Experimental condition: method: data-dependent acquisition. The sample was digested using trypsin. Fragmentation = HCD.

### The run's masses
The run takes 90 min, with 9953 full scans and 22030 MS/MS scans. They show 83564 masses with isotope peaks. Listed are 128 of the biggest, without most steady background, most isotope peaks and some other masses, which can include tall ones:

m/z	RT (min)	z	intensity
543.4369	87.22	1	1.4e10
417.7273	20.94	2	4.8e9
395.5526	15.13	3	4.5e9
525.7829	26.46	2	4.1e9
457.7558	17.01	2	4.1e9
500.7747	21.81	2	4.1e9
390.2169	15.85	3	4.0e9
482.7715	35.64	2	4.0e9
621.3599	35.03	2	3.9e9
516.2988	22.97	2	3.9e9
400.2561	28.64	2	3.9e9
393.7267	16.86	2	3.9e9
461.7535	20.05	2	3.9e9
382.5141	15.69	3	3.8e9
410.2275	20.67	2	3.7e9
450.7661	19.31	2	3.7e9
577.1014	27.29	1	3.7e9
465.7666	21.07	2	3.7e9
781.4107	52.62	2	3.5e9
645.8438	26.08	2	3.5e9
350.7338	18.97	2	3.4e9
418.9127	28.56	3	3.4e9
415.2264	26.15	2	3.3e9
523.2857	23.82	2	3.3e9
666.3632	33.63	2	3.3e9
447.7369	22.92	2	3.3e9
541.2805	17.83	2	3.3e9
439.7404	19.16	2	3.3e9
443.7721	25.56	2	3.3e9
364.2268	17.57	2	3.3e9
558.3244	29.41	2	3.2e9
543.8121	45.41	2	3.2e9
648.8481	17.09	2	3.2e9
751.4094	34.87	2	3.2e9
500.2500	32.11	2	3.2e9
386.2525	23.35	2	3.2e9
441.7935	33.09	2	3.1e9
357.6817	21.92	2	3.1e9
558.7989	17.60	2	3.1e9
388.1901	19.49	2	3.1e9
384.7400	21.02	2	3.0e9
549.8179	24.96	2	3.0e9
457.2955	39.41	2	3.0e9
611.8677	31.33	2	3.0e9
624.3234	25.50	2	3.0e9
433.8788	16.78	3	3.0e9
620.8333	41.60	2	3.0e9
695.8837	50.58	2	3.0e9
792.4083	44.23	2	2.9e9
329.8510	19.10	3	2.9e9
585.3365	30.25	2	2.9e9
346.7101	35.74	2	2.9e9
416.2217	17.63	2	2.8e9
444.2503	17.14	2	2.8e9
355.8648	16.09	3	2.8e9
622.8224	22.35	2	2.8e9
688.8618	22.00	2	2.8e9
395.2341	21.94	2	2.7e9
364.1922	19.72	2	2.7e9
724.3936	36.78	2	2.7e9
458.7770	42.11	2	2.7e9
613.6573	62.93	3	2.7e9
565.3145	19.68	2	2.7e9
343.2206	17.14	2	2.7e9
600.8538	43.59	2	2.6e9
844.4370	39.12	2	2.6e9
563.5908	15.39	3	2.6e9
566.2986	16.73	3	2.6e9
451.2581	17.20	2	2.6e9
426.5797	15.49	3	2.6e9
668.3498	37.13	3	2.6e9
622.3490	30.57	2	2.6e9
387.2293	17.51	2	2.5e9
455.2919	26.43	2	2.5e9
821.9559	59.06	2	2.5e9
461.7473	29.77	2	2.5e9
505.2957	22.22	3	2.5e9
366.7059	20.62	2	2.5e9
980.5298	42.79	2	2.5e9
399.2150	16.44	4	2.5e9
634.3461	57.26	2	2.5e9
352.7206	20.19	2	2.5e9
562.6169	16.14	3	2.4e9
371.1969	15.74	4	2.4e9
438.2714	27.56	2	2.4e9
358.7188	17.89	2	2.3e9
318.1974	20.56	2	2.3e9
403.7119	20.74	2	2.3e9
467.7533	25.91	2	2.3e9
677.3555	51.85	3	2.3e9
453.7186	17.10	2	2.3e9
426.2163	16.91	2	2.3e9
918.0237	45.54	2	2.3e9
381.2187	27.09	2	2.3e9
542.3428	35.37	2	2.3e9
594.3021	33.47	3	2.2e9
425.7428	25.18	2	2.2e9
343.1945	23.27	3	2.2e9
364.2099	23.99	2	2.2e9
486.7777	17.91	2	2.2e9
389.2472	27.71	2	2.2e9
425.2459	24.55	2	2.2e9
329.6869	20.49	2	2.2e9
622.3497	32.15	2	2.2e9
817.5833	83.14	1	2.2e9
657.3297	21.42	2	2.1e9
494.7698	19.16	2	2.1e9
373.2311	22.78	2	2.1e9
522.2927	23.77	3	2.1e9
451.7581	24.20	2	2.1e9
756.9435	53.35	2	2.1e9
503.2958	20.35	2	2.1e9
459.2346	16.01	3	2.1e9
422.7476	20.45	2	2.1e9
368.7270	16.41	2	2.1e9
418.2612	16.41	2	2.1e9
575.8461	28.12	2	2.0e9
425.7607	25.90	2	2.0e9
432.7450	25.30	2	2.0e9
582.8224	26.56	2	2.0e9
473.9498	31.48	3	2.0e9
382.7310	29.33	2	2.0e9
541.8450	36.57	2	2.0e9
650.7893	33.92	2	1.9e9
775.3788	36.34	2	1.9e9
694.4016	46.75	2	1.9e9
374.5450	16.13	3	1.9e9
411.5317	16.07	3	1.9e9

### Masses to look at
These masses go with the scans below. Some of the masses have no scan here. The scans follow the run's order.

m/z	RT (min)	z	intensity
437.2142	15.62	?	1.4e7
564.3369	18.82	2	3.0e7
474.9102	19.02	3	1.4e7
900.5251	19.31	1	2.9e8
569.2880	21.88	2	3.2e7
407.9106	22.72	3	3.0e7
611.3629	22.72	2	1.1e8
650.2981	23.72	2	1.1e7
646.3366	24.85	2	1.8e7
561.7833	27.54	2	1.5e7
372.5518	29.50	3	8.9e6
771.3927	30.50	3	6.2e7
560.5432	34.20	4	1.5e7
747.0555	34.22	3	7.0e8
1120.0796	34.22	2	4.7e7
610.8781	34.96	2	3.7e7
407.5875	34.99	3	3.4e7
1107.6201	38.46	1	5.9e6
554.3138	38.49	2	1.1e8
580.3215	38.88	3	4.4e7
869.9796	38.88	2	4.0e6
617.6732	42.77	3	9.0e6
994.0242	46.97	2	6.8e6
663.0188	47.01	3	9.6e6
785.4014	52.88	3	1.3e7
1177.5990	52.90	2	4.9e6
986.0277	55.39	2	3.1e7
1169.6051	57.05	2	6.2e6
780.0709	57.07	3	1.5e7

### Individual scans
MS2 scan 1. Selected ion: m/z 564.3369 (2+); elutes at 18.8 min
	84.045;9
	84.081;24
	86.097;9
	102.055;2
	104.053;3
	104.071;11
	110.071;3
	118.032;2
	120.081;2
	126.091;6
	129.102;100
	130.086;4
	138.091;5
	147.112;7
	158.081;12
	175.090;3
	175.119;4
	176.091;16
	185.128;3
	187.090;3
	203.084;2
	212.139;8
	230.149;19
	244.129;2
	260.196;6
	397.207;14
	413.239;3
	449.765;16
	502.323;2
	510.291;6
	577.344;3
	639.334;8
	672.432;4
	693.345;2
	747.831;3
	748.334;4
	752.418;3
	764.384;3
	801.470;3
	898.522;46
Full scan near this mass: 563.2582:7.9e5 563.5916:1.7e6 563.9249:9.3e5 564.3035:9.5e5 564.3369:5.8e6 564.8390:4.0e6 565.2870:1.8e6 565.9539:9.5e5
Peak annotations: immonium E-H2O (84.045), immonium K-NH3 (84.081), immonium L/I (86.097), immonium E (102.055), immonium K(ac)-NH3 (126.091), y(1)-H2O (129.102), y(1)-NH3 (130.086), y(1) (147.112), b(2)-H2O (212.139), b(2) (230.149), y(2) (260.196), int(PEK(+42.01)) (397.207), int(EK(+42.01)L) (413.239), y(7)^2+ (449.765), y(4) (502.323), int(PEK(+42.01)L) (510.291), int(PEK(+42.01)LE) (639.334), y(5) (672.432), int(PEK(+42.01)LEL) (752.418), y(6) (801.470), y(7) (898.522)
Putative IDs:
  TKPEK(+42.01)LELK	tentative, 45%
  TKPEK(+42.01)IEIK	tentative, 45%
These differ only by I and L, which have the same mass.

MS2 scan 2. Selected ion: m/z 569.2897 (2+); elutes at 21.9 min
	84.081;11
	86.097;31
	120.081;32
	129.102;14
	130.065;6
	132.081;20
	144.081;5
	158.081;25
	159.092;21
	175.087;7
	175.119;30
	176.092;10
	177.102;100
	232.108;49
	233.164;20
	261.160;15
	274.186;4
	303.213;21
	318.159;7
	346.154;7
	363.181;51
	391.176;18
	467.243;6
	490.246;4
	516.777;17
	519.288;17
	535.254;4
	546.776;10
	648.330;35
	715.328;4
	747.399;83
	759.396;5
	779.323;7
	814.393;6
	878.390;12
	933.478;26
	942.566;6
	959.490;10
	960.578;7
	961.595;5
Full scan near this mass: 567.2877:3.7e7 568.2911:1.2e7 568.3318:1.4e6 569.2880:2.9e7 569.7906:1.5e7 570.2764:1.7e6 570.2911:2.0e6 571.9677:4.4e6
Peak annotations: immonium K-NH3 (84.081), immonium F (120.081), immonium W (159.092), y(1) (175.119), a(1) (177.102), y(2) (303.213), a(2) (363.181), b(2) (391.176), y(7)^2+ (467.243), b(3) (490.246), y(4) (519.288), y(5) (648.330), y(6) (747.399), y(7) (933.478)
Putative IDs:
  (+57.02)-FWVESEKR	fairly confident, 85%
  other	doubtful, 15%

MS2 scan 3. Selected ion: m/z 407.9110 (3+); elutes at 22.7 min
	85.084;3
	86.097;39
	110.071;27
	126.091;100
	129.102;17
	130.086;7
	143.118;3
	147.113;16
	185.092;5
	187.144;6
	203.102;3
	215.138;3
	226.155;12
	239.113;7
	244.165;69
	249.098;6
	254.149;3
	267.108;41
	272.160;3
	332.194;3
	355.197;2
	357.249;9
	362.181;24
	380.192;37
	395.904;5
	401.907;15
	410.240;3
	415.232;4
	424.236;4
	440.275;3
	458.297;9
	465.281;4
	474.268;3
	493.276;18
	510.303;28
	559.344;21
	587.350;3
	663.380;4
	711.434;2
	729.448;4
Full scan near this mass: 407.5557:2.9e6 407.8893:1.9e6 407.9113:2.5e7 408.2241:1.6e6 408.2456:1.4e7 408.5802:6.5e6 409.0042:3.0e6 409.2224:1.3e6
Peak annotations: immonium L/I (86.097), immonium H (110.071), immonium K(ac)-NH3 (126.091), y(1)-H2O (129.102), y(1)-NH3 (130.086), immonium K(ac) (143.118), y(1) (147.113), int(TT-H2O) (185.092), int(TL-CO) (187.144), int(TT) (203.102), int(TL) (215.138), y(2)-H2O (226.155), a(2) (239.113), y(2) (244.165), b(2)-H2O (249.098), int(K(+42.01)T-H2O) (254.149), b(2) (267.108), int(K(+42.01)T) (272.160), b(5)^2+ (332.194), y(3) (357.249), b(3)-H2O (362.181), b(3) (380.192), parent-H2O^3+ (401.907), b(7)-H2O^2+ (424.236), y(4) (458.297), a(4) (465.281), b(4) (493.276), y(5) (559.344), b(5) (663.380), y(6)-H2O (711.434), y(6) (729.448)
Putative IDs:
  HEIIK(+42.01)TTLPK	fairly confident, 90%

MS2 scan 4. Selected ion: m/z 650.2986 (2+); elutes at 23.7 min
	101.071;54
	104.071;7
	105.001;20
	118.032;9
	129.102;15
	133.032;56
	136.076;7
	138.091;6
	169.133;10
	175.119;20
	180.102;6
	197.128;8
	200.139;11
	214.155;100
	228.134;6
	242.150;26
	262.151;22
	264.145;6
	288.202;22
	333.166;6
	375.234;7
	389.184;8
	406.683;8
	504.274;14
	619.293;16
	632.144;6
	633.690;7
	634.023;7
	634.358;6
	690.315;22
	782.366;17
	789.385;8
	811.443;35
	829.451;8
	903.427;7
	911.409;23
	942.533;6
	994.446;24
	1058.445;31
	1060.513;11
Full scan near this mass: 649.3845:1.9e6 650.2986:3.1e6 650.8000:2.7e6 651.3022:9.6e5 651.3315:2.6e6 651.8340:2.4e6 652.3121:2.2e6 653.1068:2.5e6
Peak annotations: a(1) (101.071), immonium Y (136.076), y(1) (175.119), a(2) (214.155), b(2) (242.150), y(2) (288.202), y(3) (375.234), b(3) (389.184), y(4) (504.274), y(6) (782.366), y(7) (911.409), y(8)-CH4SO (994.446), y(8) (1058.445)
Putative IDs:
  (+57.02)-ALM(+15.99)EYDESLR	leaning, 70%
  other	doubtful, 30%

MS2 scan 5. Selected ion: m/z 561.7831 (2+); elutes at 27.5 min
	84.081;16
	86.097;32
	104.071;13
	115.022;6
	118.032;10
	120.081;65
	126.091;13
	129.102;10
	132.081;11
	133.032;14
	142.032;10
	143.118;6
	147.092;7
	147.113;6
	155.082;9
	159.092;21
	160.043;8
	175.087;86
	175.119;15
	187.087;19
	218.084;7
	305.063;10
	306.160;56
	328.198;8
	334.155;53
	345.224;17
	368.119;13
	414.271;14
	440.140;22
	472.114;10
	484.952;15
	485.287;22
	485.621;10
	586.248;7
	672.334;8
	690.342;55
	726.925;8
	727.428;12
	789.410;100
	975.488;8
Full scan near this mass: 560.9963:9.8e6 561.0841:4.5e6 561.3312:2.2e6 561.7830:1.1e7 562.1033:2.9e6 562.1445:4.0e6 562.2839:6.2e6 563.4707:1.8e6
Peak annotations: immonium F (120.081), immonium K(ac)-NH3 (126.091), immonium K(ac) (143.118), immonium W (159.092), y(1) (175.119), a(2) (306.160), y(2)-NH3 (328.198), b(2) (334.155), y(2) (345.224), y(5)-H2O (672.334), y(5) (690.342), y(6) (789.410), y(7) (975.488)
Putative IDs:
  FWVESEK(+42.01)R	fairly confident, 90%

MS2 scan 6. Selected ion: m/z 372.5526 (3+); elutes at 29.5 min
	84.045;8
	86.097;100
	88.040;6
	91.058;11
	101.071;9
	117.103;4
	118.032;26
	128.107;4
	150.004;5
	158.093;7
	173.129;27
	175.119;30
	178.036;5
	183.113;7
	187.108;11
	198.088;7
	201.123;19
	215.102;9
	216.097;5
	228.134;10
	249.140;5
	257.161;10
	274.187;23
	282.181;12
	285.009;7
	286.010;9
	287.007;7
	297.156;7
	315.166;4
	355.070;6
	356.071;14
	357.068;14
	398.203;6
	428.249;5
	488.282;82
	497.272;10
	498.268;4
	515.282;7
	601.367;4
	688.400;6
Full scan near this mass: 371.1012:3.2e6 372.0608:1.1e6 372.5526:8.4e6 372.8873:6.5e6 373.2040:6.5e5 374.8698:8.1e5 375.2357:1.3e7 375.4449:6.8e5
Peak annotations: immonium Q-NH3 (84.045), immonium L/I (86.097), immonium D (88.040), immonium Q (101.071), y(1)-NH3 (158.093), a(2) (173.129), y(1) (175.119), b(2)-H2O (183.113), int(DV-CO) (187.108), int(QS-H2O) (198.088), b(2) (201.123), int(DV) (215.102), int(QS) (216.097), int(VQ) (228.134), y(2)-NH3 (257.161), y(2) (274.187), b(3)-H2O (282.181), int(VQS-H2O) (297.156), int(VQS) (315.166), b(4) (428.249), y(4) (488.282), b(5)-H2O (497.272), b(5) (515.282), y(5) (601.367), y(6) (688.400)
Putative IDs:
  VTVQSLDVVR	confident, 99%

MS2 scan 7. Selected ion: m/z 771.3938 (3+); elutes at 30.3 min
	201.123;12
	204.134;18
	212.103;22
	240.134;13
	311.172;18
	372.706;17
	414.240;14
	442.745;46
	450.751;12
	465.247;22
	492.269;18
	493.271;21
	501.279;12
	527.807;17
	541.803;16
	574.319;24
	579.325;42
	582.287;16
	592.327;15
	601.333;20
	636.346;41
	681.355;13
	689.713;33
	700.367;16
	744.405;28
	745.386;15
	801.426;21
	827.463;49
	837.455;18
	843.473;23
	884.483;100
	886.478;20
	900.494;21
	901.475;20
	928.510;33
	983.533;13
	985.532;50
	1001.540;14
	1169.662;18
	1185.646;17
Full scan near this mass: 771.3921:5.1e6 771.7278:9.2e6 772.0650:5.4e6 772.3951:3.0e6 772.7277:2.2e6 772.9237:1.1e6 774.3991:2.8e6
Peak annotations: nothing assigned
Putative IDs: none found

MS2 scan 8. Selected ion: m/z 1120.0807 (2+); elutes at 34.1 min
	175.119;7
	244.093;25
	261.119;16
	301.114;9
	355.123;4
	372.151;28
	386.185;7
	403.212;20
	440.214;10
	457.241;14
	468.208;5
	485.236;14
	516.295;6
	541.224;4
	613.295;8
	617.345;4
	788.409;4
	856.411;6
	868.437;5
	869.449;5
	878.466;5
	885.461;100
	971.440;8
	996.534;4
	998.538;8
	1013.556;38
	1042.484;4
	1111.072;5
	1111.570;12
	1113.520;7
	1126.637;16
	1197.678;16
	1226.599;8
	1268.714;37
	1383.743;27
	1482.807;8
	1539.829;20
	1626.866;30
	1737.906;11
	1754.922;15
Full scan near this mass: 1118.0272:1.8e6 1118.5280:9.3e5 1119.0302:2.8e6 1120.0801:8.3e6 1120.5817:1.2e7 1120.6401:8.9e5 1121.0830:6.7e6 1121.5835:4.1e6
Peak annotations: y(1) (175.119), b(3) (244.093), int(GDQ) (301.114), b(4)-NH3 (355.123), b(4) (372.151), y(3)-NH3 (386.185), y(3) (403.212), a(5) (457.241), b(5)-NH3 (468.208), b(5) (485.236), y(4) (516.295), b(6) (613.295), y(5) (617.345), y(7) (788.409), b(9) (856.411), y(8)-NH3 (868.437), y(17)-NH3^2+ (869.449), y(8) (885.461), b(10) (971.440), y(9)-NH3 (996.534), y(19)^2+ (998.538), y(9) (1013.556), b(11) (1042.484), parent-H2O^2+ (1111.072), parent-NH3^2+ (1111.570), b(12) (1113.520), y(10) (1126.637), y(11) (1197.678), b(13) (1226.599), y(12) (1268.714), y(13) (1383.743), y(14) (1482.807), y(15) (1539.829), y(16) (1626.866), y(17)-NH3 (1737.906), y(17) (1754.922)
Putative IDs:
  AGDQIQSGVDAAIKPGNTLPMR	confident, 99%

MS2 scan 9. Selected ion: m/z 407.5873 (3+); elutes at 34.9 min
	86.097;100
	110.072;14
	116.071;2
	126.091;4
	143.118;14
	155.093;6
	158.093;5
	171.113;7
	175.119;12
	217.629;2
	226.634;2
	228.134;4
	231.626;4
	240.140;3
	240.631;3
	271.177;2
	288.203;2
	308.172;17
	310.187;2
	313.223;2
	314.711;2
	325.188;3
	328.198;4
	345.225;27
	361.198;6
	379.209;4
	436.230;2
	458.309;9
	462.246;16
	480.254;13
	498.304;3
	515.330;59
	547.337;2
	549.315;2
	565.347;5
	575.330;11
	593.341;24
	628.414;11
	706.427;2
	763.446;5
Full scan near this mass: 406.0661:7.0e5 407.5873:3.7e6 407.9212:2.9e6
Peak annotations: immonium L/I (86.097), immonium H (110.072), immonium K(ac)-NH3 (126.091), immonium K(ac) (143.118), y(1)-NH3 (158.093), int(LG) (171.113), y(1) (175.119), int(GLG) (228.134), b(4)-H2O^2+ (231.626), b(4)^2+ (240.631), y(2)-NH3 (271.177), y(2) (288.203), b(2) (308.172), y(6)^2+ (314.711), y(3)-NH3 (328.198), y(3) (345.225), b(3)-H2O (361.198), b(3) (379.209), y(4) (458.309), b(4)-H2O (462.246), b(4) (480.254), y(5)-NH3 (498.304), y(5) (515.330), a(5) (565.347), b(5)-H2O (575.330), b(5) (593.341), y(6) (628.414), b(6) (706.427), b(7) (763.446)
Putative IDs:
  HK(+42.01)ATLLGLGLR	fairly confident, 85%
  other	doubtful, 15%

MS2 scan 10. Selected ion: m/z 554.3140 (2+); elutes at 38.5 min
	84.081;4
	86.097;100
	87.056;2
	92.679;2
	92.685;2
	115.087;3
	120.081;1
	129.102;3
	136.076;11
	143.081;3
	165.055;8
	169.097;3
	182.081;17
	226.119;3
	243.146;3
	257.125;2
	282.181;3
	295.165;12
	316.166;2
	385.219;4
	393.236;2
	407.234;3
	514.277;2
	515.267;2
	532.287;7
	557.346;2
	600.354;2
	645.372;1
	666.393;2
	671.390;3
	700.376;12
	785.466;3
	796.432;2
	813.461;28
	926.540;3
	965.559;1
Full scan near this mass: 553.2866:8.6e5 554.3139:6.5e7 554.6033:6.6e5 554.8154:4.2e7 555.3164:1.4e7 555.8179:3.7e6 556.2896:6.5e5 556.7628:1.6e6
Peak annotations: immonium K-NH3 (84.081), immonium L/I (86.097), immonium N (87.056), a(2) (115.087), immonium F (120.081), immonium Y (136.076), b(2) (143.081), int(PA) (169.097), y(1) (182.081), int(NK) (243.146), b(3) (257.125), int(PAI) (282.181), y(2) (295.165), int(FPA) (316.166), b(4) (385.219), b(8)^2+ (407.234), b(5)-H2O (514.277), b(5) (532.287), b(7) (700.376), a(8) (785.466), b(8)-NH3 (796.432), b(8) (813.461), b(9) (926.540)
Putative IDs:
  AANKFPAIIY	confident, 99%

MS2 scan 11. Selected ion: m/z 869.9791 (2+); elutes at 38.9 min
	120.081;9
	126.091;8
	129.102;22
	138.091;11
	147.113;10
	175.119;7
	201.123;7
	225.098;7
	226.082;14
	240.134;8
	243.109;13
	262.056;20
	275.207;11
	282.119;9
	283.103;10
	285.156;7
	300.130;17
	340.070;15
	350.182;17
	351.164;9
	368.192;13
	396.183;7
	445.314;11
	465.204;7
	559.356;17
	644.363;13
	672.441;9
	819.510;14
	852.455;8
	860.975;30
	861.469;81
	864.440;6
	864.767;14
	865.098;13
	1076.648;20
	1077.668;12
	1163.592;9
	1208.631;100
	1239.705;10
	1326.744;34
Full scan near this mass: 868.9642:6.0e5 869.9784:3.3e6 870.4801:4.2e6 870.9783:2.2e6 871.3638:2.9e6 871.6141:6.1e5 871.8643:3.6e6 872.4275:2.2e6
Peak annotations: immonium F (120.081), immonium K(ac)-NH3 (126.091), y(1)-H2O (129.102), y(1) (147.113), int(IS) (201.123), b(2)-H2O (225.098), b(2)-NH3 (226.082), b(2) (243.109), y(2) (275.207), b(3)-H2O (282.119), b(3)-NH3 (283.103), int(NGI) (285.156), b(3) (300.130), b(4)-NH3 (396.183), y(4) (445.314), y(5) (559.356), y(6) (672.441), y(7) (819.510), parent-H2O^2+ (860.975), parent-NH3^2+ (861.469), y(9) (1076.648), y(10) (1239.705), y(11) (1326.744)
Putative IDs:
  QNGISYSK(+42.01)FINGLKK	fairly confident, 90%

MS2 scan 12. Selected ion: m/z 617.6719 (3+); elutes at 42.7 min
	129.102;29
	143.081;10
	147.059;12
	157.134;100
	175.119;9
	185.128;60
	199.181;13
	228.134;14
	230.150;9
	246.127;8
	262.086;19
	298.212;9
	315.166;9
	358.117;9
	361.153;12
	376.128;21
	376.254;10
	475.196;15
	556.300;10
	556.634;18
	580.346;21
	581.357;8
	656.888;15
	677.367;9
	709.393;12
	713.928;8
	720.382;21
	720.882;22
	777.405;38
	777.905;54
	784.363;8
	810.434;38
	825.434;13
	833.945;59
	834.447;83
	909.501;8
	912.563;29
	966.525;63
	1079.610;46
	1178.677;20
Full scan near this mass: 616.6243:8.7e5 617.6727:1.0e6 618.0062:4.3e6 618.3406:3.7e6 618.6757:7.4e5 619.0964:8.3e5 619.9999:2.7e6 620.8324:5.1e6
Peak annotations: y(1)-H2O (129.102), a(2) (157.134), b(2) (185.128), int(LN) (228.134), int(TK) (230.150), b(3) (298.212), int(LNS) (315.166), y(3) (376.254), y(15)^3+ (556.300), y(15)^3+ iso1 (556.634), y(5) (580.346), y(6) (709.393), y(13)^2+ (720.382), y(13)^2+ iso1 (720.882), y(14)^2+ (777.405), y(14)^2+ iso1 (777.905), y(7) (810.434), y(15)-NH3^2+ (825.434), y(15)^2+ (833.945), y(15)^2+ iso1 (834.447), y(8) (909.501), y(9) (966.525)
Putative IDs:
  ALLNSM(+57.02)VVGVTEGFTKK	leaning, 70%
  other	doubtful, 30%

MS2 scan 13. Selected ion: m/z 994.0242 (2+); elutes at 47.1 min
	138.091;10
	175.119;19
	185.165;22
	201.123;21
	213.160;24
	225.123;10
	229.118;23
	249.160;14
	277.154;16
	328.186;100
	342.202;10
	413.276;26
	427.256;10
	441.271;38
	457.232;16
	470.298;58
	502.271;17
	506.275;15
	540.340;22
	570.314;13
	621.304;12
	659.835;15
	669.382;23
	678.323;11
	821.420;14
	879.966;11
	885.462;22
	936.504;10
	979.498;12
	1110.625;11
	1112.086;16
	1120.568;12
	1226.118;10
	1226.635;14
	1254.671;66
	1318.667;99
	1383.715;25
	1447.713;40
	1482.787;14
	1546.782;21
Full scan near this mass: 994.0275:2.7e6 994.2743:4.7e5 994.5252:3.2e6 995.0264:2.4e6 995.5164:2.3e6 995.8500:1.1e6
Peak annotations: y(1) (175.119), a(2) (185.165), int(TV) (201.123), b(2) (213.160), int(DI) (229.118), b(3) (328.186), int(IVE) (342.202), a(4) (413.276), int(VDIV) (427.256), b(4) (441.271), int(DIVE) (457.232), y(4) (506.275), b(5) (540.340), y(5) (621.304), y(11)^2+ (659.835), b(6) (669.382), y(7) (821.420), y(9) (1120.568), y(11)-CH4SO (1254.671), y(11) (1318.667), y(12)-CH4SO (1383.715), y(12) (1447.713), y(13)-CH4SO (1482.787), y(13) (1546.782)
Putative IDs:
  LVDIVEPTEK(+42.01)TVDALM(+15.99)R	fairly confident, 90%

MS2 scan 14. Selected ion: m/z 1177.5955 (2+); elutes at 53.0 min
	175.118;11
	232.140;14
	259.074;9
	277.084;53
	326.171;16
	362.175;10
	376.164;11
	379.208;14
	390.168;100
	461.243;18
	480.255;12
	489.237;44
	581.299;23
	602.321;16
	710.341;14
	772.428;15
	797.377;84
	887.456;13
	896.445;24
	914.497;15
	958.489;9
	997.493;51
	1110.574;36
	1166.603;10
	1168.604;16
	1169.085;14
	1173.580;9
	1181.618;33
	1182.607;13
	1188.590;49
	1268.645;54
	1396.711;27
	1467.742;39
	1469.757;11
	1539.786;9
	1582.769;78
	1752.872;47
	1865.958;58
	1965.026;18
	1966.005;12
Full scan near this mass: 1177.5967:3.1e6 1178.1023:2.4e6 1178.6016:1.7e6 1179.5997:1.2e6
Peak annotations: y(1) (175.118), y(2) (232.140), b(2)-H2O (259.074), b(2) (277.084), b(3)-CH4SO (326.171), a(3) (362.175), y(3) (379.208), b(3) (390.168), a(4) (461.243), y(4) (480.255), b(4) (489.237), y(5) (581.299), b(5) (602.321), y(6) (710.341), b(6) (772.428), y(7) (797.377), b(7) (887.456), y(8) (896.445), b(8) (958.489), y(9) (997.493), y(10) (1110.574), parent-NH3^2+ (1169.085), b(10) (1173.580), y(11) (1181.618), y(12) (1268.645), y(13) (1396.711), y(14) (1467.742), y(15) (1582.769), y(16) (1752.872), y(17) (1865.958), y(18) (1965.026)
Putative IDs:
  M(+15.99)ELVLK(+42.01)DAQSALTVSETTFGR	confident, 99%

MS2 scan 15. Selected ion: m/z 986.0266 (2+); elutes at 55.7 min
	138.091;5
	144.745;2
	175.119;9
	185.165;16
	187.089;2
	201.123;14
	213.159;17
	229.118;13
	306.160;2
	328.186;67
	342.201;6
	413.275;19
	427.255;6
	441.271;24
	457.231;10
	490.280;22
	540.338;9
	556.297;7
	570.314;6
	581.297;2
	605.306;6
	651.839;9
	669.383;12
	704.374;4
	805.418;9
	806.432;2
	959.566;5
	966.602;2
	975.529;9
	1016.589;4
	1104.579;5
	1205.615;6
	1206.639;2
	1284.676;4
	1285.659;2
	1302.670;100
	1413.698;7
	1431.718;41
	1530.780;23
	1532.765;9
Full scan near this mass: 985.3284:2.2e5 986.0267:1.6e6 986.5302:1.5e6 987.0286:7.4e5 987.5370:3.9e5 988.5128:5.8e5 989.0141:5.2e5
Compared with scan 13, the neutral mass is about 16.00 Da lighter. Shared peaks include scan 13's b(2), b(3), b(4), b(5), b(6) and y(1). Shifted by that mass: that scan's y(4) to 490.280, y(5) to 605.306, y(7) to 805.418, y(9) to 1104.579, y(11) to 1302.670.
Peak annotations: y(1) (175.119), a(2) (185.165), int(TV) (201.123), b(2) (213.159), int(DI) (229.118), y(2) (306.160), b(3) (328.186), int(IVE) (342.201), a(4) (413.275), int(VDIV) (427.255), b(4) (441.271), int(DIVE) (457.231), y(4) (490.280), b(5) (540.338), y(5) (605.306), y(11)^2+ (651.839), b(6) (669.383), y(6) (704.374), y(7) (805.418), y(8) (975.529), y(9) (1104.579), y(10) (1205.615), y(11) (1302.670), y(12)-H2O (1413.698), y(12) (1431.718), y(13) (1530.780)
Putative IDs:
  LVDIVEPTEK(+42.01)TVDALMR	fairly confident, 90%

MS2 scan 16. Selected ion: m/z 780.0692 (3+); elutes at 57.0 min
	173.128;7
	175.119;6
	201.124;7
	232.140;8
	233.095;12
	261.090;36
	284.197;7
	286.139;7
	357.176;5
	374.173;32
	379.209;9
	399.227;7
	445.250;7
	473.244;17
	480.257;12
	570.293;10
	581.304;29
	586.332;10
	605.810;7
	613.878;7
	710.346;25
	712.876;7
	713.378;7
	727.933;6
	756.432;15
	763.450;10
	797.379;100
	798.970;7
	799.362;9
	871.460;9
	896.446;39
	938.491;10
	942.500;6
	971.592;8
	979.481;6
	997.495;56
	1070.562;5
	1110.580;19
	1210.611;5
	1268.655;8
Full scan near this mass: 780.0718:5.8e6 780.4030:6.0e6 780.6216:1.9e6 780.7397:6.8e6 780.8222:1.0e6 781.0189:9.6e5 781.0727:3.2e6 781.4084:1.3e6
Relative to scan 14, this peptide measures about 15.99 Da lighter. Shared peaks include scan 14's y(4), y(5), y(6), y(7), y(8), y(9), y(10) and y(12). Moved by the same mass: scan 14's b(2) to 261.090, b(3) to 374.173, b(4) to 473.244, b(5) to 586.332, b(6) to 756.432.
Peak annotations: int(TV-CO) (173.128), y(1) (175.119), int(TV) (201.124), y(2) (232.140), a(2) (233.095), b(2) (261.090), int(LK(+42.01)) (284.197), int(K(+42.01)D) (286.139), int(K(+42.01)DA) (357.176), b(3) (374.173), y(3) (379.209), int(LK(+42.01)D) (399.227), a(4) (445.250), b(4) (473.244), y(4) (480.257), b(10)-H2O^2+ (570.293), y(5) (581.304), b(5) (586.332), b(11)-H2O^2+ (605.810), y(6) (710.346), b(13)-H2O^2+ (712.876), b(13)-H2O^2+ iso1 (713.378), b(6) (756.432), y(7) (797.379), b(7) (871.460), y(8) (896.446), b(8) (942.500), y(9)-H2O (979.481), y(9) (997.495), b(9) (1070.562), y(10) (1110.580), b(11)-H2O (1210.611), y(12) (1268.655)
Putative IDs:
  MELVLK(+42.01)DAQSALTVSETTFGR	confident, 99%

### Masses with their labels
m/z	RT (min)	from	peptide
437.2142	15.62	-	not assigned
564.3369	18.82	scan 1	TKPEK(+42.01)LELK (I or L uncertain)
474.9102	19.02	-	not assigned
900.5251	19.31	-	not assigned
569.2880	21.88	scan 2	(+57.02)-FWVESEKR
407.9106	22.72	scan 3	HEIIK(+42.01)TTLPK
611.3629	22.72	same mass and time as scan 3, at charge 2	HEIIK(+42.01)TTLPK
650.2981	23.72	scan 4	(+57.02)-ALM(+15.99)EYDESLR (uncertain)
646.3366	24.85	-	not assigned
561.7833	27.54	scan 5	FWVESEK(+42.01)R
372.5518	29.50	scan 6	VTVQSLDVVR
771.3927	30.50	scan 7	not assigned
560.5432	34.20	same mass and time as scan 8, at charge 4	AGDQIQSGVDAAIKPGNTLPMR
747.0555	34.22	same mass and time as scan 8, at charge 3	AGDQIQSGVDAAIKPGNTLPMR
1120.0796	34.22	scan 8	AGDQIQSGVDAAIKPGNTLPMR
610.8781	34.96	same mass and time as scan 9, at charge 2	HK(+42.01)ATLLGLGLR
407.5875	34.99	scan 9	HK(+42.01)ATLLGLGLR
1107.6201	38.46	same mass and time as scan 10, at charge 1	AANKFPAIIY
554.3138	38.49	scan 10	AANKFPAIIY
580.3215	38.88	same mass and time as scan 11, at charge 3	QNGISYSK(+42.01)FINGLKK
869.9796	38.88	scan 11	QNGISYSK(+42.01)FINGLKK
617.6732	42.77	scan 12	ALLNSM(+57.02)VVGVTEGFTKK (uncertain)
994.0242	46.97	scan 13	LVDIVEPTEK(+42.01)TVDALM(+15.99)R
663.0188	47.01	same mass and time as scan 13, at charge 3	LVDIVEPTEK(+42.01)TVDALM(+15.99)R
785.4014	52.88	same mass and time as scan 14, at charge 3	M(+15.99)ELVLK(+42.01)DAQSALTVSETTFGR
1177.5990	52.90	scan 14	M(+15.99)ELVLK(+42.01)DAQSALTVSETTFGR
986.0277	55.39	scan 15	LVDIVEPTEK(+42.01)TVDALMR
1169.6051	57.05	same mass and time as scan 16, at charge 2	MELVLK(+42.01)DAQSALTVSETTFGR
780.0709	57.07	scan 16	MELVLK(+42.01)DAQSALTVSETTFGR